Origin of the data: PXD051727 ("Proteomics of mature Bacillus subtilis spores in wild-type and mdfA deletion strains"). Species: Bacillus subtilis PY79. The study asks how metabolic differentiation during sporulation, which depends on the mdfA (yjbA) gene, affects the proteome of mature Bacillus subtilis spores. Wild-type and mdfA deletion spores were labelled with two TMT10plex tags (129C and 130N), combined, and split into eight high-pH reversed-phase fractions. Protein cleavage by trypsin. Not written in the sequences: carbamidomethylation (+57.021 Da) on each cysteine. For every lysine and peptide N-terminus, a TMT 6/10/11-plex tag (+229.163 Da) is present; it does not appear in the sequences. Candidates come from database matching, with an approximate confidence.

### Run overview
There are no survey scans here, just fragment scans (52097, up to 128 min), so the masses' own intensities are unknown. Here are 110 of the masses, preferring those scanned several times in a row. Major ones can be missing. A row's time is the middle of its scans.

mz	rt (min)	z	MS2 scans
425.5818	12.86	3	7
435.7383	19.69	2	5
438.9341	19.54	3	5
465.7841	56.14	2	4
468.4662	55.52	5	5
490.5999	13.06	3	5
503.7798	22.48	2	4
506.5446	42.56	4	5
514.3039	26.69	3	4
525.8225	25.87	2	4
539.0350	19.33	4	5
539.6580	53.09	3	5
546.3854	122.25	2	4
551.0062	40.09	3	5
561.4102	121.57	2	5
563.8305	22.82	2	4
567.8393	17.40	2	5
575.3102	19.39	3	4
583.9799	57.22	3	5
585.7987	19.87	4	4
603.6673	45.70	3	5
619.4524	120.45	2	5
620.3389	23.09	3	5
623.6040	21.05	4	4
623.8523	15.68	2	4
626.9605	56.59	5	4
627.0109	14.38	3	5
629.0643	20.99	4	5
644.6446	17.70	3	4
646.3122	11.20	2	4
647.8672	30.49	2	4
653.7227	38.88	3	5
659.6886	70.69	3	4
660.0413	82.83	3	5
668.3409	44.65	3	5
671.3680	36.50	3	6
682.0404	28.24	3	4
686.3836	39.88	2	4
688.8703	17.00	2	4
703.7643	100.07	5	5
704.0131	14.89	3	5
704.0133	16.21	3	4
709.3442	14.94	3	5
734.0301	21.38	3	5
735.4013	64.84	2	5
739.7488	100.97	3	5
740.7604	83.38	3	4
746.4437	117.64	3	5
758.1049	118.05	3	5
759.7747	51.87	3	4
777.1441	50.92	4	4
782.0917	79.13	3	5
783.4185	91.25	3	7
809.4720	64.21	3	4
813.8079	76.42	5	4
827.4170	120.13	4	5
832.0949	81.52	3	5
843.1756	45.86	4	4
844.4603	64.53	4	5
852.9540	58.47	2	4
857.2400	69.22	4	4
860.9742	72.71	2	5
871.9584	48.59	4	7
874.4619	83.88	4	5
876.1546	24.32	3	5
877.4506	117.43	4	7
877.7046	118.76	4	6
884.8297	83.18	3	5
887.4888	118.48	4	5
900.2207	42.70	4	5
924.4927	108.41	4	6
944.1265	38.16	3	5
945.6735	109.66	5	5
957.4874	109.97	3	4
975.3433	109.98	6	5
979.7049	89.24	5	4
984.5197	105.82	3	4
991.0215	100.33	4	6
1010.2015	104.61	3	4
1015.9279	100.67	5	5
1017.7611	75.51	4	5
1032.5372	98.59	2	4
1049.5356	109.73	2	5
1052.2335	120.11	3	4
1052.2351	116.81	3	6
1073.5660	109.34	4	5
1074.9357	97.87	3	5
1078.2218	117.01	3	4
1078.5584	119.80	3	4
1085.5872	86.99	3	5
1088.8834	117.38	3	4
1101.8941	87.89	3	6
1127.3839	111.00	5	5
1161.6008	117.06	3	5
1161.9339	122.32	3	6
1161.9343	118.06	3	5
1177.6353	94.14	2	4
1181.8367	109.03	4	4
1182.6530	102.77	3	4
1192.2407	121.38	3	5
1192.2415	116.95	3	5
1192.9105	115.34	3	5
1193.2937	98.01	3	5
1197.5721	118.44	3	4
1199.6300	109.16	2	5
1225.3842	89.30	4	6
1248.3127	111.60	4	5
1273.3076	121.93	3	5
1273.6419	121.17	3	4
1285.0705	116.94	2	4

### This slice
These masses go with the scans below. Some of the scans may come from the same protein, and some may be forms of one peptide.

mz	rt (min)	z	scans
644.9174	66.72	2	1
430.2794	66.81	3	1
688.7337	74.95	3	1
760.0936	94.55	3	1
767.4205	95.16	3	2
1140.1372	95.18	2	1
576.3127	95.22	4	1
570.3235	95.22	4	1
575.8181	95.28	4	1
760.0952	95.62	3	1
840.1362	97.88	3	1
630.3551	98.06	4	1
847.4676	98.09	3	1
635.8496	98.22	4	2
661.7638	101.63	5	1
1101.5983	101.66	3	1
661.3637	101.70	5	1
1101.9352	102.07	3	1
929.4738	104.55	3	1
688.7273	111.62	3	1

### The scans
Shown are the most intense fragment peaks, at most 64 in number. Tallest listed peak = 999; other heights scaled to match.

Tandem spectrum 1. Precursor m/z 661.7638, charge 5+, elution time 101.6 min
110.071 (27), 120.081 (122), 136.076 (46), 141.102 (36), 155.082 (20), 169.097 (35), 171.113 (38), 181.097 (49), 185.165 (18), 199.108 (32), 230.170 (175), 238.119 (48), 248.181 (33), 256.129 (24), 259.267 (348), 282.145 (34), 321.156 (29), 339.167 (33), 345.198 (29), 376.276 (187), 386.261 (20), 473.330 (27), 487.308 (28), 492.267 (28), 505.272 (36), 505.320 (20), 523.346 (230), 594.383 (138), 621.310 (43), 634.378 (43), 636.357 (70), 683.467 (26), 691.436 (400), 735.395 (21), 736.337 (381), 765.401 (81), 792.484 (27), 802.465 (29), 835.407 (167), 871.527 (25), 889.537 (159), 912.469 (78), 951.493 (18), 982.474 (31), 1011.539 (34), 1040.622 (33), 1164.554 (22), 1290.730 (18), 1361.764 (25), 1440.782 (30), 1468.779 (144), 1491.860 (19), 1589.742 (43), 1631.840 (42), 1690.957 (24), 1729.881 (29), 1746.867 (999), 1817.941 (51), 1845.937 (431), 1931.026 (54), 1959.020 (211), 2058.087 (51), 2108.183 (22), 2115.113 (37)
Fragment matches: 376.276: y1, 523.346: y2, 594.383: y3, 691.436: y4, 792.484: y5, 889.537: y6, 345.198: b1, 492.267: b2, 621.310: b3, 736.337: b4, 835.407: b5, 982.474: b6, 1468.779: b8, 1631.840: b9, 1746.867: b10, 1845.937: b11, 1959.020: b12, 2058.087: b13, 2115.113: b14, 871.527: y6-H2O, 1440.782: a8, 1817.941: a11, 1931.026: a12, 141.102: int(PA-CO), 155.082: int(GP), 169.097: int(PA), 171.113: int(PT-CO), 181.097: int(PT-H2O), 199.108: int(PT), 238.119: int(GPT-H2O), 256.129: int(GPT), 487.308: int(EK), 634.378: int(FEK), 636.357: int(KYD), 765.401: int(EKYD), 120.081: imm(F), 136.076: imm(Y), 230.170: intact tag
Possible peptides:
#1 DFEDVFEKYDVIVGPTTPTPAFK with an M+2 precursor	99%
Protein: Glutamyl-tRNA(Gln) amidotransferase subunit A (gatA, O06491)

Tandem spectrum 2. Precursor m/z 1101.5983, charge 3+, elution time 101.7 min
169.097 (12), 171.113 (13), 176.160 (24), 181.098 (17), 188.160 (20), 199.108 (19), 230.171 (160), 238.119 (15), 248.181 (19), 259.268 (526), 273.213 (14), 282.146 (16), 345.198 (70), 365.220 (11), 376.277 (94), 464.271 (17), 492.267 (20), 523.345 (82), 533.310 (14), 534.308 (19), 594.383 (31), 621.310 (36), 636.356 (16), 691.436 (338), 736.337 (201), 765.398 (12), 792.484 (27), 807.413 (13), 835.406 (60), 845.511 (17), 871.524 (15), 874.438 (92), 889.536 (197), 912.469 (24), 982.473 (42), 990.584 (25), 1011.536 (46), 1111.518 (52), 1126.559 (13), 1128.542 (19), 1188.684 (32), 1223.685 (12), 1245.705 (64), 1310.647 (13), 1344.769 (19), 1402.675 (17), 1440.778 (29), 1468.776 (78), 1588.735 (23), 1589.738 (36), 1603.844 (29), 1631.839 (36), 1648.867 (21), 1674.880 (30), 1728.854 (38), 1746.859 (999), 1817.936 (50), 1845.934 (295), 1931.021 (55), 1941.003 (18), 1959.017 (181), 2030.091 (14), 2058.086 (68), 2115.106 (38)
Fragment matches: 376.277: y1, 523.345: y2, 594.383: y3, 691.436: y4, 792.484: y5, 889.536: y6, 990.584: y7, 1188.684: y9, 1245.705: y10, 1344.769: y11, 345.198: b1, 492.267: b2, 621.310: b3, 736.337: b4, 835.406: b5, 982.473: b6, 1111.518: b7, 1468.776: b8, 1631.839: b9, 1746.859: b10, 1845.934: b11, 1959.017: b12, 2058.086: b13, 2115.106: b14, 871.524: y6-H2O, 807.413: b9-H2O++, 1728.854: b10-H2O, 1941.003: b12-H2O, 464.271: a2, 1440.778: a8, 1603.844: a9, 1817.936: a11, 1931.021: a12, 2030.091: a13, 169.097: int(PA), 171.113: int(PT-CO), 181.098: int(PT-H2O), 199.108: int(PT), 636.356: int(KYD), 765.398: int(EKYD), 230.171: intact tag
Possible peptides:
#1 DFEDVFEKYDVIVGPTTPTPAFK	99%
Protein: Glutamyl-tRNA(Gln) amidotransferase subunit A (gatA, O06491)

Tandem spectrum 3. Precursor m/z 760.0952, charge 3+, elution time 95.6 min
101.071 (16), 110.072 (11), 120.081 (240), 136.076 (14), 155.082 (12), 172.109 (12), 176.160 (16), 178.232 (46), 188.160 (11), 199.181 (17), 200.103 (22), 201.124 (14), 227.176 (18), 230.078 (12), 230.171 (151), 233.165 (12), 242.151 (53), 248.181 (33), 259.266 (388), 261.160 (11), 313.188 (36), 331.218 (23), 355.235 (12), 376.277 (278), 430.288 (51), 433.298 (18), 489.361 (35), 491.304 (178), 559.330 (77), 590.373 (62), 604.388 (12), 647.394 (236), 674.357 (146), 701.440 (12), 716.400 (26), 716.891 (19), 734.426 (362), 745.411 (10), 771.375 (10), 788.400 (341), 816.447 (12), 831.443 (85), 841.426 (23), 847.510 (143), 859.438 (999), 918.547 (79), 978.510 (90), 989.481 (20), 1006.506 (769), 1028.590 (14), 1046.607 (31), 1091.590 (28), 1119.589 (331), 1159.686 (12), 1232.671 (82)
Fragment matches: 376.277: y1, 491.304: y2, 590.373: y3, 647.394: y4, 734.426: y5, 847.510: y6, 918.547: y7, 1046.607: y8, 1159.686: y9, 331.218: b1, 430.288: b2, 559.330: b3, 674.357: b4, 788.400: b5, 859.438: b6, 1006.506: b7, 1119.589: b8, 1232.671: b9, 1028.590: y8-H2O, 771.375: b5-NH3, 841.426: b6-H2O, 989.481: b7-NH3, 831.443: a6, 978.510: a7, 1091.590: a8, 172.109: int(QA-CO), 199.181: int(LL-CO), 200.103: int(QA), 201.124: int(IS), 227.176: int(LL), 230.078: int(DN), 233.165: int(FL-CO), 242.151: int(LQ), 261.160: int(FL), 313.188: int(LQA), 355.235: int(LLQ), 101.071: imm(Q), 120.081: imm(F), 230.171: intact tag
Possible peptides:
#1 TVEDNAFLLQAISGVDK	99%
Protein: Glutamyl-tRNA(Gln) amidotransferase subunit A (gatA, O06491)

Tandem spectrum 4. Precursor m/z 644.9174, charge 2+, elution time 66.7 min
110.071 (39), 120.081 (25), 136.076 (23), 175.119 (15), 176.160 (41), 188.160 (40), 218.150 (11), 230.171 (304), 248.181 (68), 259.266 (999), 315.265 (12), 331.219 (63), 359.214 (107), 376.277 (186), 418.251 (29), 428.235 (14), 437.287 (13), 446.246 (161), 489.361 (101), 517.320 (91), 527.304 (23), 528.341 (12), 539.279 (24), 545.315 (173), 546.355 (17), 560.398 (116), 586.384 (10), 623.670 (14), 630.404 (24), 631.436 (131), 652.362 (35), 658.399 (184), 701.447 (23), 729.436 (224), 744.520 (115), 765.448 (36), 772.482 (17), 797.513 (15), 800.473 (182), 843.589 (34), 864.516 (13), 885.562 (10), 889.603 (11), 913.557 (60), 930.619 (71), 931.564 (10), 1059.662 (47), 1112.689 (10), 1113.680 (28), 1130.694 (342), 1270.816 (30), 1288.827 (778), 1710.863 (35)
Fragment matches: 376.277: y1, 489.361: y2, 560.398: y3, 631.436: y4, 744.520: y5, 843.589: y6, 930.619: y7, 359.214: b1, 446.246: b2, 545.315: b3, 658.399: b4, 729.436: b5, 800.473: b6, 913.557: b7, 428.235: b2-H2O, 527.304: b3-H2O, 331.219: a1, 418.251: a2, 517.320: a3, 630.404: a4, 772.482: a6, 885.562: a7, 1288.827: precursor, 230.171: intact tag
Possible peptides:
#1 ESVLAALK	99%
Protein: Glutamyl-tRNA(Gln) amidotransferase subunit A (gatA, O06491)

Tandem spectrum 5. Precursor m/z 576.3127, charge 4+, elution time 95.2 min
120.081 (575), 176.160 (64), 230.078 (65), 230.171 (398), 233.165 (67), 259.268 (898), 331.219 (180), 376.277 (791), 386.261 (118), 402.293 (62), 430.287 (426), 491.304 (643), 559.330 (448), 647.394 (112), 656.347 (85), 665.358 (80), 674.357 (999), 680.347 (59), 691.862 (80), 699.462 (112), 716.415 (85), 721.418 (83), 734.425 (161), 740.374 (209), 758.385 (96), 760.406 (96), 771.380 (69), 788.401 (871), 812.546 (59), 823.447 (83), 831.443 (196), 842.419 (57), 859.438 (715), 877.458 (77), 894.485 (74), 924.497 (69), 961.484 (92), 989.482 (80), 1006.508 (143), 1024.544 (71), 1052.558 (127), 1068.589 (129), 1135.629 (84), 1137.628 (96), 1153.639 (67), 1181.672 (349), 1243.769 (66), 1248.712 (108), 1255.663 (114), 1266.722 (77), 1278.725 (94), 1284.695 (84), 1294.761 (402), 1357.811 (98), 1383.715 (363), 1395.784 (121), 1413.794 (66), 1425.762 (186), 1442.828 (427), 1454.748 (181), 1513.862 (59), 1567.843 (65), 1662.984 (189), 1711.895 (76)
Fragment matches: no ion series assigned
Possible peptides: not identified

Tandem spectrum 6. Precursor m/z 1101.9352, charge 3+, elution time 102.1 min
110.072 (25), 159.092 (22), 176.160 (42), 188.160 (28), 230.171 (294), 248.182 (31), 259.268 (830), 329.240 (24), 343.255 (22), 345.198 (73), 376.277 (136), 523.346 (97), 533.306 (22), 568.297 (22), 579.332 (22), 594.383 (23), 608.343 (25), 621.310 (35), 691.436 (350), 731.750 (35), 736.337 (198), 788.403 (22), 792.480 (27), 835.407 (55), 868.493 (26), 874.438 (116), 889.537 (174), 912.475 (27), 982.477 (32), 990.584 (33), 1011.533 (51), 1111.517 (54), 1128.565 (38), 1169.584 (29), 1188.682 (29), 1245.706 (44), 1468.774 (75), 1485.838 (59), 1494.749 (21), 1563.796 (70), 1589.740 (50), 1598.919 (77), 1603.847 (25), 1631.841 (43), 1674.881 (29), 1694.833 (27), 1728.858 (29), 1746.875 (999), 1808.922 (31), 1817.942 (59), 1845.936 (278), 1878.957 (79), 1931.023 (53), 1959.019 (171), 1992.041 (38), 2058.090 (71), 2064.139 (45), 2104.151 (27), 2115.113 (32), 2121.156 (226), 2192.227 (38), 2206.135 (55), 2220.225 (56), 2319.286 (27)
Fragment matches: 376.277: y1, 523.346: y2, 594.383: y3, 691.436: y4, 792.480: y5, 889.537: y6, 990.584: y7, 1188.682: y9, 1245.706: y10, 345.198: b1, 621.310: b3, 736.337: b4, 835.407: b5, 982.477: b6, 1111.517: b7, 1468.774: b8, 1631.841: b9, 1746.875: b10, 1845.936: b11, 1959.019: b12, 2058.090: b13, 2115.113: b14, 1728.858: b10-H2O, 1603.847: a9, 1817.942: a11, 1931.023: a12, 230.171: intact tag
Possible peptides:
#1 DFEDVFEKYDVIVGPTTPTPAFK with an M+1 precursor	99%
Protein: Glutamyl-tRNA(Gln) amidotransferase subunit A (gatA, O06491)

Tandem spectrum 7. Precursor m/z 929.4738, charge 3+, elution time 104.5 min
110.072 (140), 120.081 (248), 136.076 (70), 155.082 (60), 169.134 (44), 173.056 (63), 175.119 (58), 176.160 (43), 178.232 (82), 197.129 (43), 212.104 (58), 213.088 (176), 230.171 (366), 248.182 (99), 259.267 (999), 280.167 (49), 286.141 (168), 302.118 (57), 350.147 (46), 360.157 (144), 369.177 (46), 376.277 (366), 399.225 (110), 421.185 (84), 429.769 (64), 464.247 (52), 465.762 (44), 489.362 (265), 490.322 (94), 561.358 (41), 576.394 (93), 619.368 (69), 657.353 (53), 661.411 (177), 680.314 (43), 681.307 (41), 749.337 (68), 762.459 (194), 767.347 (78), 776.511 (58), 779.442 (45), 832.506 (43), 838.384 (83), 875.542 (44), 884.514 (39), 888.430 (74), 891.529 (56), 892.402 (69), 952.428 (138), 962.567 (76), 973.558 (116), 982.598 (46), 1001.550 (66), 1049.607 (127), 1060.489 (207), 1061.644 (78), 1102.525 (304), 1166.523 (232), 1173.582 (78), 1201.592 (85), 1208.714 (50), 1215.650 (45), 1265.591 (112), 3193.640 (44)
Fragment matches: 376.277: y1, 489.362: y2, 661.411: y4, 762.459: y5, 875.542: y6, 962.567: y7, 1049.607: y8, 680.314: b4, 767.347: b5, 838.384: b6, 952.428: b7, 1166.523: b9, 1265.591: b10, 1001.550: y17-H2O++, 749.337: b5-H2O, 888.430: b7-CH4SO, 1102.525: b9-CH4SO, 1201.592: b10-CH4SO, 286.141: int(GDI), 360.157: int(PDF), 120.081: imm(F), 230.171: intact tag
Possible peptides:
#1 M[+15.9949]DSTSANVDVPDFLSSLTGDIK	99%
Protein: Glutamyl-tRNA(Gln) amidotransferase subunit A (gatA, O06491)

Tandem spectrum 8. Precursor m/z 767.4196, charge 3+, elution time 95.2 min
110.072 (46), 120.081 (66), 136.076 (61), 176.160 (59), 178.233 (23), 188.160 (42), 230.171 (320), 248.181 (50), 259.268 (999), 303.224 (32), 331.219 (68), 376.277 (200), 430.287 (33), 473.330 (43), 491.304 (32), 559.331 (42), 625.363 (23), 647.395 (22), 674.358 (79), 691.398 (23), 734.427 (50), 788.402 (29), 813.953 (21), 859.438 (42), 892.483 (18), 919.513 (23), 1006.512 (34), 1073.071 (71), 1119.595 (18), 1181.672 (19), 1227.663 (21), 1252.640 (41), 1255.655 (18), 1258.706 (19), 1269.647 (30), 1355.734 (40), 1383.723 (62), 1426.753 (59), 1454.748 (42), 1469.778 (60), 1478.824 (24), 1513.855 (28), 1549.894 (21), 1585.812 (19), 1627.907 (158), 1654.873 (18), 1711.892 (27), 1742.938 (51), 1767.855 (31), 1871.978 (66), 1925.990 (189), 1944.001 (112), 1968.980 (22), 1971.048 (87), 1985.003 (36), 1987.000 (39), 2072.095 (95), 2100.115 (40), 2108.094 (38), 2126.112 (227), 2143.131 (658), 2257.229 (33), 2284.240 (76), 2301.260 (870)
Fragment matches: no ion series assigned
Possible peptides: unassigned

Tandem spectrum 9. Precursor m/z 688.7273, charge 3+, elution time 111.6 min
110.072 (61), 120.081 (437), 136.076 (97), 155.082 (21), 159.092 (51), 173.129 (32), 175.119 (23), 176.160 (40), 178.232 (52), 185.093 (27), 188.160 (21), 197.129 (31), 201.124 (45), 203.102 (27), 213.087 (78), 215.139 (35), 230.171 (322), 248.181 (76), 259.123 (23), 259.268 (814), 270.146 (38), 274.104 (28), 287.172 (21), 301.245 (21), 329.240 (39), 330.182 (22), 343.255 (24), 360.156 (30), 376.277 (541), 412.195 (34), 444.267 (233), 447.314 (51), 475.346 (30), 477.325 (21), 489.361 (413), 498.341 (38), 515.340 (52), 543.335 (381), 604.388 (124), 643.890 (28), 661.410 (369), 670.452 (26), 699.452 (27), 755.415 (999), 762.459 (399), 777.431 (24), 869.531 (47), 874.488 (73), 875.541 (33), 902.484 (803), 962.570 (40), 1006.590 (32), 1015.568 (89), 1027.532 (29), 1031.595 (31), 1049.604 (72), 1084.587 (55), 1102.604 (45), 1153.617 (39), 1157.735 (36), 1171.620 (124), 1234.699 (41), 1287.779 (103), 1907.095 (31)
Against scan 7, the neutral mass is about 722.24 Da lighter. Shared peaks include scan 7's y1, y2, y4, y5, y6, y7 and y8.
Fragment matches: 376.277: y1, 489.361: y2, 604.388: y3, 661.410: y4, 762.459: y5, 875.541: y6, 962.570: y7, 1049.604: y8, 329.240: b1, 444.267: b2, 543.335: b3, 755.415: b5, 902.484: b6, 1015.568: b7, 1102.604: b8, 1031.595: y8-H2O, 1084.587: b8-H2O, 1171.620: b9-H2O, 301.245: a1, 515.340: a3, 874.488: a6, 173.129: int(LS-CO), 185.093: int(PD-CO), 197.129: int(VP), 201.124: int(LS), 213.087: int(PD), 215.139: int(LT), 274.104: int(TGD), 360.156: int(PDF), 120.081: imm(F), 230.171: intact tag
Possible peptides:
#1 VDVPDFLSSLTGDIK	99%
Protein: Glutamyl-tRNA(Gln) amidotransferase subunit A (gatA, O06491)

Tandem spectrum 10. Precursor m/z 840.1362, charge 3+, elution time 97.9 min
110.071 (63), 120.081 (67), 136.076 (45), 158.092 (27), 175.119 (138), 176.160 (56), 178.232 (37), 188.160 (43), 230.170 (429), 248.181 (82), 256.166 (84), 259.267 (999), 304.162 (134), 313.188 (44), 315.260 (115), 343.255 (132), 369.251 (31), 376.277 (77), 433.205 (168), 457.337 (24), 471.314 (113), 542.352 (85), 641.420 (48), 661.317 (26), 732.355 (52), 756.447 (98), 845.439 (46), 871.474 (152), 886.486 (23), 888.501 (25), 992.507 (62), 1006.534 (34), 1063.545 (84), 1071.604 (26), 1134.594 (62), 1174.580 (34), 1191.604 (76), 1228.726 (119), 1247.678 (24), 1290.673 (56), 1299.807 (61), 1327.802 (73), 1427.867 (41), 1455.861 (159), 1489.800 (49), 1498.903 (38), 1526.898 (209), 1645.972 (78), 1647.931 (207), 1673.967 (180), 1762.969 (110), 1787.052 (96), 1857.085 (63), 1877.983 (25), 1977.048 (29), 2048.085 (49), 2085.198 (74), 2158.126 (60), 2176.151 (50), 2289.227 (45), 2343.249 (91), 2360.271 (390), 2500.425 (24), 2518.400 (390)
Fragment matches: 175.119: y1, 304.162: y2, 433.205: y3, 661.317: y5, 732.355: y6, 845.439: y7, 992.507: y8, 1063.545: y9, 1191.604: y10, 1290.673: y11, 1647.931: y12, 1762.969: y13, 1877.983: y14, 1977.048: y15, 2048.085: y16, 2176.151: y17, 343.255: b1, 471.314: b2, 542.352: b3, 641.420: b4, 756.447: b5, 871.474: b6, 1228.726: b7, 1327.802: b8, 1455.861: b9, 1526.898: b10, 1673.967: b11, 1787.052: b12, 158.092: y1-NH3, 1174.580: y10-NH3, 2158.126: y17-H2O, 315.260: a1, 1299.807: a8, 1427.867: a9, 1498.903: a10, 1645.972: a11, 2518.400: precursor, 457.337: int(KV), 120.081: imm(F), 230.170: intact tag
Possible peptides:
#1 IQAVDDKVQAFLALDEER	99%
Protein: Glutamyl-tRNA(Gln) amidotransferase subunit A (gatA, O06491)

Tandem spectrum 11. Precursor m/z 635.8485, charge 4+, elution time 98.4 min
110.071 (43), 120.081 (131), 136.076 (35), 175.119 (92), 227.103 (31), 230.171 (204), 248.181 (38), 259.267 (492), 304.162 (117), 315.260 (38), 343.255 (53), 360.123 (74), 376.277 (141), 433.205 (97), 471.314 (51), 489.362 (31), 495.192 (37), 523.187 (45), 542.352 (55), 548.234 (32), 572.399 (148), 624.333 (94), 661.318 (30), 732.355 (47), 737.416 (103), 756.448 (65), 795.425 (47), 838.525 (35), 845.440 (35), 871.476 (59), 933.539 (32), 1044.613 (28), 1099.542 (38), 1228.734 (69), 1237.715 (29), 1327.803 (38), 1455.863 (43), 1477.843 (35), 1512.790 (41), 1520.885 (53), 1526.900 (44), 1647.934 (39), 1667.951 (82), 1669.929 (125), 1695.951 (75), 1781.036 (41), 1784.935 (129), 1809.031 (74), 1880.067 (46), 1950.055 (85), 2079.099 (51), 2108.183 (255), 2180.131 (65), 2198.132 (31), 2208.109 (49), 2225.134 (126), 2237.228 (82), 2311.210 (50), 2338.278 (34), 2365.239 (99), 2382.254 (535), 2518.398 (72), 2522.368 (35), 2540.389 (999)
Fragment matches: no ion series assigned
Possible peptides: unidentified

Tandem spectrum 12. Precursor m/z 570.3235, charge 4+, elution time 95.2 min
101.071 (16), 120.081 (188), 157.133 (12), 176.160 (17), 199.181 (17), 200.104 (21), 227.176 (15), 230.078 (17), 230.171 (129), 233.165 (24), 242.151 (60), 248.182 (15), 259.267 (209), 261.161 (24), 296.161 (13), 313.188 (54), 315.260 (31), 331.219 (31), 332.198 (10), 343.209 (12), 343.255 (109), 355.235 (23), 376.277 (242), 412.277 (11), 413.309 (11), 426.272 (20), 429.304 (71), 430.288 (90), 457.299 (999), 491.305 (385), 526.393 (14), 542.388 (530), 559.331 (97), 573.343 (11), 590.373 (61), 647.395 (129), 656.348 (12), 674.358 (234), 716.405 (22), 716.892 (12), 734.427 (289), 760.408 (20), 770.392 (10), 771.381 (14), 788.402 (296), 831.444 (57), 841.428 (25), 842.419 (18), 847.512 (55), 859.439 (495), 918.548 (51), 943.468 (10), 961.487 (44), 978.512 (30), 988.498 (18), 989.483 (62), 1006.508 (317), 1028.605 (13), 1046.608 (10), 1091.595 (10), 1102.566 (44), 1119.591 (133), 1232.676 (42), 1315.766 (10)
The same neutral mass as scan 3, in a different charge state and at about the same time. The peaks in common include that scan's y1, y2, y3, y4, y5, y6, y7 and y8.
Fragment matches: 376.277: y1, 491.305: y2, 590.373: y3, 647.395: y4, 734.427: y5, 847.512: y6, 918.548: y7, 1046.608: y8, 331.219: b1, 430.288: b2, 559.331: b3, 674.358: b4, 788.402: b5, 859.439: b6, 1006.508: b7, 1119.591: b8, 1232.676: b9, 573.343: y3-NH3, 1028.605: y8-H2O, 412.277: b2-H2O, 656.348: b4-H2O, 770.392: b5-H2O, 771.381: b5-NH3, 841.428: b6-H2O, 842.419: b6-NH3, 988.498: b7-H2O, 989.483: b7-NH3, 1102.566: b8-NH3, 760.408: a5, 831.444: a6, 978.512: a7, 1091.595: a8, 199.181: int(LL-CO), 200.104: int(QA), 227.176: int(LL), 230.078: int(DN), 233.165: int(FL-CO), 242.151: int(LQ), 261.161: int(FL), 313.188: int(LQA), 332.198: int(AFL), 355.235: int(LLQ), 426.272: int(LLQA), 101.071: imm(Q), 120.081: imm(F), 230.171: intact tag
Possible peptides:
#1 TVEDNAFLLQAISGVDK	99%
Protein: Glutamyl-tRNA(Gln) amidotransferase subunit A (gatA, O06491)

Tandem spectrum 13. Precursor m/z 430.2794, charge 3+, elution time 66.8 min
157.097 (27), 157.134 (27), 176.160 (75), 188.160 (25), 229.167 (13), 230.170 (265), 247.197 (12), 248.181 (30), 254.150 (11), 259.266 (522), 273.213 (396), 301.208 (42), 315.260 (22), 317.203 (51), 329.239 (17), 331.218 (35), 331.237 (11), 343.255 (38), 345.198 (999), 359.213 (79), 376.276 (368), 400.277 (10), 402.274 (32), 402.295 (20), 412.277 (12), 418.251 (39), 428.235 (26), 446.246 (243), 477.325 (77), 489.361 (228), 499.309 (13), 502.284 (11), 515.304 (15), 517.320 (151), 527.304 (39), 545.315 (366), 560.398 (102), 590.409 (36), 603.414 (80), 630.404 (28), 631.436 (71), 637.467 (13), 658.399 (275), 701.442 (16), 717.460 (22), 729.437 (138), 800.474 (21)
The same neutral mass as scan 4, in a different charge state and at about the same time. The peaks in common include scan 4's b3, b4, b5, b6, y1, y2, y3 and y4.
Fragment matches: 376.276: y1, 489.361: y2, 560.398: y3, 631.436: y4, 359.213: b1, 446.246: b2, 545.315: b3, 658.399: b4, 729.437: b5, 800.474: b6, 428.235: b2-H2O, 527.304: b3-H2O, 331.218: a1, 418.251: a2, 517.320: a3, 630.404: a4, 701.442: a5, 230.170: intact tag
Possible peptides:
#1 ESVLAALK	99%
Protein: Glutamyl-tRNA(Gln) amidotransferase subunit A (gatA, O06491)

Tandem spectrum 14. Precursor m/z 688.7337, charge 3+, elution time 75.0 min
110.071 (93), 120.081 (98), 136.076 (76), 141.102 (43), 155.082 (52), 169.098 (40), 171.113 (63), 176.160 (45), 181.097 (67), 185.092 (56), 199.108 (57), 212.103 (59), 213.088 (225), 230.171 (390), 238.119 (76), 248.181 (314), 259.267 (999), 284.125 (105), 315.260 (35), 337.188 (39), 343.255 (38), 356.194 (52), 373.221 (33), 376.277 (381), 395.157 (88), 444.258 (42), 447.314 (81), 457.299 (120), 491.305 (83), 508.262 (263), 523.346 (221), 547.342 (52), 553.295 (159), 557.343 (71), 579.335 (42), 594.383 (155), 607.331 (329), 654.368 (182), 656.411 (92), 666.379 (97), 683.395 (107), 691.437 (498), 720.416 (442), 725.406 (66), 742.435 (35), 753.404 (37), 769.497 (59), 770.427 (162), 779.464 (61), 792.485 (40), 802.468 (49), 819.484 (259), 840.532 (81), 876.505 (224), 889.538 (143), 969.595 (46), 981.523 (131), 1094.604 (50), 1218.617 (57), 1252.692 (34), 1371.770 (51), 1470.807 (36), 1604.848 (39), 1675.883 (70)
Relative to scan 2, the neutral mass is about 1238.59 Da lighter. Recurring here: scan 2's y1, y2, y3, y4, y5 and y6. Shifted by that mass: scan 2's b10 to 508.262 (b2 here), b11 to 607.331 (b3 here), b12 to 720.416 (b4 here), b13 to 819.484 (b5 here), b14 to 876.505 (b6 here).
Fragment matches: 376.277: y1, 523.346: y2, 594.383: y3, 691.437: y4, 792.485: y5, 889.538: y6, 508.262: b2, 607.331: b3, 720.416: b4, 819.484: b5, 876.505: b6, 1470.807: b12, 579.335: a3, 120.081: imm(F), 136.076: imm(Y), 230.171: intact tag
Possible peptides:
#1 YDVIVGPTTPTPAFK	99%
Protein: Glutamyl-tRNA(Gln) amidotransferase subunit A (gatA, O06491)
Probably co-isolated: INPESPNIQAIVIAPTR, charge 3, m/z 688.06; its peaks: 373.221: y3, 444.258: y4, 457.299: b2, 557.343: y5, 656.411: y6, 683.395: b4, 769.497: y7, 770.427: b5, 840.532: y8, 981.523: b7, 1094.604: b8

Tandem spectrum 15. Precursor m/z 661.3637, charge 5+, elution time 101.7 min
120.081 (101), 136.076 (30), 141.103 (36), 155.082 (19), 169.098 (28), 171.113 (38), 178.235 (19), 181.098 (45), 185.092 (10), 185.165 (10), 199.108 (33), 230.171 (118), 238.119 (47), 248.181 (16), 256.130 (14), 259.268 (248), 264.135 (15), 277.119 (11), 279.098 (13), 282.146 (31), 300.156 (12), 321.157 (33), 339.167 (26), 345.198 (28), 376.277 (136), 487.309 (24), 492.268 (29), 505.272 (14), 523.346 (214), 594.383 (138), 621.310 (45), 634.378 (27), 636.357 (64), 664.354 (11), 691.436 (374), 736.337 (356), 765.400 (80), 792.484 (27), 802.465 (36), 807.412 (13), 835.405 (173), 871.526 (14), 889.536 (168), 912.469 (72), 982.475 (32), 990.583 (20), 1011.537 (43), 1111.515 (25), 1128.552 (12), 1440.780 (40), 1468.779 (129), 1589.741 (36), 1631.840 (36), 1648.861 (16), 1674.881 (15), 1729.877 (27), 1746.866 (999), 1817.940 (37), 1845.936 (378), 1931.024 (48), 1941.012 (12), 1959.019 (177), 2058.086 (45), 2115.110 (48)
The same neutral mass as scan 2, at another charge and at about the same time. Shared peaks include that scan's b14, y1, y2, y3, y4, y5, y6 and y7.
Fragment matches: 376.277: y1, 523.346: y2, 594.383: y3, 691.436: y4, 792.484: y5, 889.536: y6, 990.583: y7, 345.198: b1, 492.268: b2, 621.310: b3, 736.337: b4, 835.405: b5, 982.475: b6, 1111.515: b7, 1468.779: b8, 1631.840: b9, 1746.866: b10, 1845.936: b11, 1959.019: b12, 2058.086: b13, 2115.110: b14, 871.526: y6-H2O, 807.412: b9-H2O++, 1941.012: b12-H2O, 1440.780: a8, 1817.940: a11, 1931.024: a12, 141.103: int(PA-CO), 155.082: int(GP), 169.098: int(PA), 171.113: int(PT-CO), 181.098: int(PT-H2O), 199.108: int(PT), 238.119: int(GPT-H2O), 256.130: int(GPT), 277.119: int(FE), 279.098: int(YD), 282.146: int(PTT-H2O), 300.156: int(PTT), 487.309: int(EK), 634.378: int(FEK), 636.357: int(KYD), 765.400: int(EKYD), 120.081: imm(F), 136.076: imm(Y), 230.171: intact tag
Possible peptides:
#1 DFEDVFEKYDVIVGPTTPTPAFK	99%
Protein: Glutamyl-tRNA(Gln) amidotransferase subunit A (gatA, O06491)

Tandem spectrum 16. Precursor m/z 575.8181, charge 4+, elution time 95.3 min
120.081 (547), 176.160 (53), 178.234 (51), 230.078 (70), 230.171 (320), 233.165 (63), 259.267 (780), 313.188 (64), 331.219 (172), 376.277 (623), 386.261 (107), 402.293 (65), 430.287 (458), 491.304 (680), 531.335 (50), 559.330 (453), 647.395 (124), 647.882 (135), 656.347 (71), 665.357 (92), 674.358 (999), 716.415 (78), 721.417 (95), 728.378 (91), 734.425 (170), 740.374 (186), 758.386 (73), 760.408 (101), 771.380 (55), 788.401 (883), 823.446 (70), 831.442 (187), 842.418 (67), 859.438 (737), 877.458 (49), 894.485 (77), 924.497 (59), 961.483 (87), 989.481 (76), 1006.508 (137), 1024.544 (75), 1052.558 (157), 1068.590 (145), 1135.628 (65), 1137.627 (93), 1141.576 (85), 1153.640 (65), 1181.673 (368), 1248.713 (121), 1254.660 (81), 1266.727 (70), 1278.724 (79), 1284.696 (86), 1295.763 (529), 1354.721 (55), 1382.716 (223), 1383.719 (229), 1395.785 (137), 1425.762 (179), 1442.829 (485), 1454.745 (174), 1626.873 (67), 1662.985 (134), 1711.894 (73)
Fragment matches: no ion series assigned
Possible peptides: unassigned

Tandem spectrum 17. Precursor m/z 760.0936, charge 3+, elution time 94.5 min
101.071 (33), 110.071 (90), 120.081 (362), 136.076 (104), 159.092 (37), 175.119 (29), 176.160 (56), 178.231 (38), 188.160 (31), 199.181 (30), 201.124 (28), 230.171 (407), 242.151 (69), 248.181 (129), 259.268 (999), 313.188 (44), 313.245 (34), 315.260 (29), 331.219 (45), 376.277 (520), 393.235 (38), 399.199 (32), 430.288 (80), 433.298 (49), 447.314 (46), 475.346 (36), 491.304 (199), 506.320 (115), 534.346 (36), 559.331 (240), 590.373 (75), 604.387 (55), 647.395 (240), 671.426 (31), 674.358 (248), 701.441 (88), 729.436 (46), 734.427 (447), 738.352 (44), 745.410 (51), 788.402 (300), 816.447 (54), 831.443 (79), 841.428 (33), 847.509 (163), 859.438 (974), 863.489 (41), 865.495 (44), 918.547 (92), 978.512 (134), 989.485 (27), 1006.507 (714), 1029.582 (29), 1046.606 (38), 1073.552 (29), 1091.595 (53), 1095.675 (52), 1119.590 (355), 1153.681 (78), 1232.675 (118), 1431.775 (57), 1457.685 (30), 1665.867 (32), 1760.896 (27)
Same precursor as scan 3. Recurring here: scan 3's y1, y2, y3, y4, y5, y6, y7 and y8.
Fragment matches: 376.277: y1, 491.304: y2, 590.373: y3, 647.395: y4, 734.427: y5, 847.509: y6, 918.547: y7, 1046.606: y8, 331.219: b1, 430.288: b2, 559.331: b3, 674.358: b4, 788.402: b5, 859.438: b6, 1006.507: b7, 1119.590: b8, 1232.675: b9, 1431.775: b11, 1029.582: y8-NH3, 841.428: b6-H2O, 989.485: b7-NH3, 831.443: a6, 978.512: a7, 1091.595: a8, 201.124: int(IS), 242.151: int(LQ), 313.188: int(LQA), 101.071: imm(Q), 120.081: imm(F), 230.171: intact tag
Possible peptides:
#1 TVEDNAFLLQAISGVDK	99%
Protein: Glutamyl-tRNA(Gln) amidotransferase subunit A (gatA, O06491)

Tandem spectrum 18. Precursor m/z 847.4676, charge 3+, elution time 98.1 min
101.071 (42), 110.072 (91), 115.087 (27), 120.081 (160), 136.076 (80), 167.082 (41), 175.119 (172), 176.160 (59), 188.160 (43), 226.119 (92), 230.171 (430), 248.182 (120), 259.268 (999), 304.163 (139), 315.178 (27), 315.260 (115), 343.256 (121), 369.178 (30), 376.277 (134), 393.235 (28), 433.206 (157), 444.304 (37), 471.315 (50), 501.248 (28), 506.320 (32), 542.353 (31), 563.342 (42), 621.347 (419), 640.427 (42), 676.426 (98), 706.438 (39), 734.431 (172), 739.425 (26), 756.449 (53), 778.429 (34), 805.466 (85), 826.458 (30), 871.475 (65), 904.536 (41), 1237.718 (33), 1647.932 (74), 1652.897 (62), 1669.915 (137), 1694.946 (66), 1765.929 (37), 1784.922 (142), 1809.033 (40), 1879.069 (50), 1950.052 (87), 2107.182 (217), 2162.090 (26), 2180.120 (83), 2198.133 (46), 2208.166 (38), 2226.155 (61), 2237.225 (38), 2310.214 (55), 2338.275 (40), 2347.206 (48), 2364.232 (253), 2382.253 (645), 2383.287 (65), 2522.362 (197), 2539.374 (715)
Relative to scan 10, the neutral mass is about 21.99 Da heavier. The peaks in common include scan 10's b1, b2, b3, b5, y1, y2, y3 and y12. Moved by the same mass: scan 10's b12 to 1809.033, y17 to 2198.133.
Fragment matches: 175.119: y1, 304.163: y2, 433.206: y3, 1647.932: y12, 2198.133: y17, 343.256: b1, 471.315: b2, 542.353: b3, 756.449: b5, 739.425: b9++, 1809.033: b12, 2237.225: b16, 2180.120: y17-H2O, 315.260: a1, 101.071: imm(Q), 120.081: imm(F), 230.171: intact tag
Possible peptides:
#1 IQAVDDKVQAFLALDEER + a sodium ion in place of a proton (+21.982 Da) (site open)	90%
Protein: Glutamyl-tRNA(Gln) amidotransferase subunit A (gatA, O06491)

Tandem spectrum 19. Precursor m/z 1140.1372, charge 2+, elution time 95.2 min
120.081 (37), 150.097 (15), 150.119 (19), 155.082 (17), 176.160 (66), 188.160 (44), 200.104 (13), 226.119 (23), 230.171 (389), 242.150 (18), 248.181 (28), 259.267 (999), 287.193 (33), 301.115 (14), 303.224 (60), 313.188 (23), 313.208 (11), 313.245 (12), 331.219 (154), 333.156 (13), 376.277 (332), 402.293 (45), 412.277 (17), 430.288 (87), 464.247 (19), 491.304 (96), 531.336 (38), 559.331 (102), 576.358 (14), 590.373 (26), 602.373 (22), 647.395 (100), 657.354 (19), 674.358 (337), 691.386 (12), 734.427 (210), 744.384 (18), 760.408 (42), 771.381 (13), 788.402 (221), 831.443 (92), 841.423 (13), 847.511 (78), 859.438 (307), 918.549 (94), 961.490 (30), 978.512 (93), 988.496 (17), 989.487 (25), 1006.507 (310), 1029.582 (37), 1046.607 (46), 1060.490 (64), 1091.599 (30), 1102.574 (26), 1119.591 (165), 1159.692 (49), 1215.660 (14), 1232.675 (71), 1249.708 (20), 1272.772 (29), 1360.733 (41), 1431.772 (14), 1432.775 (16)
Fragment matches: 376.277: y1, 491.304: y2, 590.373: y3, 647.395: y4, 734.427: y5, 847.511: y6, 918.549: y7, 1046.607: y8, 1159.692: y9, 1272.772: y10, 331.219: b1, 430.288: b2, 559.331: b3, 674.358: b4, 788.402: b5, 859.438: b6, 1006.507: b7, 1119.591: b8, 1232.675: b9, 1360.733: b10, 1431.772: b11, 1029.582: y8-NH3, 412.277: b2-H2O, 771.381: b5-NH3, 841.423: b6-H2O, 988.496: b7-H2O, 989.487: b7-NH3, 1102.574: b8-NH3, 1215.660: b9-NH3, 303.224: a1, 402.293: a2, 531.336: a3, 760.408: a5, 831.443: a6, 978.512: a7, 1091.599: a8, 200.104: int(QA), 242.150: int(LQ), 301.115: int(DNA), 313.188: int(LQA), 333.156: int(NAF), 120.081: imm(F), 230.171: intact tag, 1432.775: b11 isotope
Possible peptides:
#1 TVEDNAFLLQAISGVDK with an M+1 precursor	99%
Protein: Glutamyl-tRNA(Gln) amidotransferase subunit A (gatA, O06491)

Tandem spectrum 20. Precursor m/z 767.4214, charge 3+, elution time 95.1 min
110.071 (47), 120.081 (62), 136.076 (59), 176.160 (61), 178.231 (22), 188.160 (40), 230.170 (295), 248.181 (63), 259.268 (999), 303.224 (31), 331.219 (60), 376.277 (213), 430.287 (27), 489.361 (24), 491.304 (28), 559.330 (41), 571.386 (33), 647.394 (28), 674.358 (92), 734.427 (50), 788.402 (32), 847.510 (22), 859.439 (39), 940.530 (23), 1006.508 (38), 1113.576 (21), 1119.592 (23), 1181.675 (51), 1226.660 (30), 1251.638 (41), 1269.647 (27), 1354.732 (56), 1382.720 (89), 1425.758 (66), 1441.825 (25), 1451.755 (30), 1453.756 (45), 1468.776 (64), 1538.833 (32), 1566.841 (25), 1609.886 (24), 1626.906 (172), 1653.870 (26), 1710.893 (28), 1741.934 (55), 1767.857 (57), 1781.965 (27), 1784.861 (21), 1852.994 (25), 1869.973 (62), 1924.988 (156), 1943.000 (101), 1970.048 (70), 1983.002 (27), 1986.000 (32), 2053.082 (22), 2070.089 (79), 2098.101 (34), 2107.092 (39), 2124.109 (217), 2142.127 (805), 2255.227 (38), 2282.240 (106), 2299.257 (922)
Fragment matches: no ion series assigned
Possible peptides: unassigned

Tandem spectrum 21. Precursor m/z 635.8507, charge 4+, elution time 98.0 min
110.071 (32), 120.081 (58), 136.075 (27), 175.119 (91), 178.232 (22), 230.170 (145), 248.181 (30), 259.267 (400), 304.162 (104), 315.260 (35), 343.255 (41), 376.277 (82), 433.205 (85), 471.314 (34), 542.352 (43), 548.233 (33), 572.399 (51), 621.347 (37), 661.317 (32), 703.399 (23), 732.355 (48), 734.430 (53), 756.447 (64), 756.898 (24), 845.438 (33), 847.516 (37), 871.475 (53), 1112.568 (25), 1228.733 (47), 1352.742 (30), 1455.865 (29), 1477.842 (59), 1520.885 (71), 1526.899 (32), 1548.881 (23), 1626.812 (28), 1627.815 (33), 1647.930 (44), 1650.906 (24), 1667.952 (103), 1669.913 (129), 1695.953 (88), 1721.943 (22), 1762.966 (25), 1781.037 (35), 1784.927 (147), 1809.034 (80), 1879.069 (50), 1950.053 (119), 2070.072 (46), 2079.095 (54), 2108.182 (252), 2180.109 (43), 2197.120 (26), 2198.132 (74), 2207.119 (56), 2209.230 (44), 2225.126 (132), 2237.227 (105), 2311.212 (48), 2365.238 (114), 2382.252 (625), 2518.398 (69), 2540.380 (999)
The same neutral mass and time as scan 18, whose b3, b5, b12, b16, y2, y3, y12 and y17 recur. So this is probably the same peptide, although on its own this scan gives no match.
Fragment matches: no ion series assigned
Possible peptides: none found

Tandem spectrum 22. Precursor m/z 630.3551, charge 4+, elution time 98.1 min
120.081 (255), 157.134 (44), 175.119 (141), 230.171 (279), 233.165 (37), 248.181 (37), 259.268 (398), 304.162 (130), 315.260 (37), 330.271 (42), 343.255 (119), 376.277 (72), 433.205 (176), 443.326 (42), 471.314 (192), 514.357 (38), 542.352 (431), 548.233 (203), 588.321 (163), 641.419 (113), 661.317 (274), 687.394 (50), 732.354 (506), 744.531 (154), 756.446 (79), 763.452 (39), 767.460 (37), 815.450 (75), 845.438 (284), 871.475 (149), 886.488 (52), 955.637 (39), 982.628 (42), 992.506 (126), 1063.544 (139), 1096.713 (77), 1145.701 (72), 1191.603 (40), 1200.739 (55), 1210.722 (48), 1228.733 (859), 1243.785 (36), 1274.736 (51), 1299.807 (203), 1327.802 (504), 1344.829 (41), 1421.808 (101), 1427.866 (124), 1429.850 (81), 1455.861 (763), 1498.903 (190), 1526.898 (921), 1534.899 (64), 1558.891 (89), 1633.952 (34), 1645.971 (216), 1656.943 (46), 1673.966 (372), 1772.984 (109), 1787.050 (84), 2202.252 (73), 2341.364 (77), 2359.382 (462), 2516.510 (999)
The same neutral mass as scan 10, at another charge and at about the same time. The peaks in common include scan 10's y2, y3, y5, y6, y7, y8, y9 and y10.
Fragment matches: 175.119: y1, 304.162: y2, 433.205: y3, 548.233: y4, 661.317: y5, 732.354: y6, 845.438: y7, 992.506: y8, 1063.544: y9, 1191.603: y10, 588.321: y13+++, 343.255: b1, 471.314: b2, 542.352: b3, 641.419: b4, 756.446: b5, 871.475: b6, 1228.733: b7, 1327.802: b8, 1455.861: b9, 1526.898: b10, 1673.966: b11, 1787.050: b12, 1210.722: b7-H2O, 1656.943: b11-NH3, 315.260: a1, 514.357: a3, 1200.739: a7, 1299.807: a8, 1427.866: a9, 1498.903: a10, 1645.971: a11, 687.394: int(VDDK), 120.081: imm(F), 230.171: intact tag
Possible peptides:
#1 IQAVDDKVQAFLALDEER	99%
Protein: Glutamyl-tRNA(Gln) amidotransferase subunit A (gatA, O06491)

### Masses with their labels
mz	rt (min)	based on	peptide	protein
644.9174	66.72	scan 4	ESVLAALK	gatA
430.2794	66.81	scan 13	ESVLAALK	gatA
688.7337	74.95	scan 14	YDVIVGPTTPTPAFK	gatA
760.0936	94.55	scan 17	TVEDNAFLLQAISGVDK	gatA
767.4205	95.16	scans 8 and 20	not assigned	-
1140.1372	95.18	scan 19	TVEDNAFLLQAISGVDK with an M+1 precursor	gatA
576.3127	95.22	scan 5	not assigned	-
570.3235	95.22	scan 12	TVEDNAFLLQAISGVDK	gatA
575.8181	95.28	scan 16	not assigned	-
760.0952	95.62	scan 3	TVEDNAFLLQAISGVDK	gatA
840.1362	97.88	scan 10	IQAVDDKVQAFLALDEER	gatA
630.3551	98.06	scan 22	IQAVDDKVQAFLALDEER	gatA
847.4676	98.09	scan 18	IQAVDDKVQAFLALDEER and a sodium ion in place of a proton (+21.982 Da), position not fixed by the fragments	gatA
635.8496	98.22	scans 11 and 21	not assigned	-
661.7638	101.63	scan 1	DFEDVFEKYDVIVGPTTPTPAFK with an M+2 precursor	gatA
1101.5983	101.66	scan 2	DFEDVFEKYDVIVGPTTPTPAFK	gatA
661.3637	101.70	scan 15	DFEDVFEKYDVIVGPTTPTPAFK	gatA
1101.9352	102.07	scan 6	DFEDVFEKYDVIVGPTTPTPAFK with an M+1 precursor	gatA
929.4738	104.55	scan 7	M[+15.9949]DSTSANVDVPDFLSSLTGDIK	gatA
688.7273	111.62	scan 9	VDVPDFLSSLTGDIK	gatA

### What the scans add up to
- Scans 1, 2, 3, 4, 6, 7, 9, 10, 12, 13, 14, 15, 17, 18, 19 and 22: 7 peptides of Glutamyl-tRNA(Gln) amidotransferase subunit A (gatA, O06491). These scans cover residues 33-50, 219-257, 278-285 and 388-410 of its 485 residues.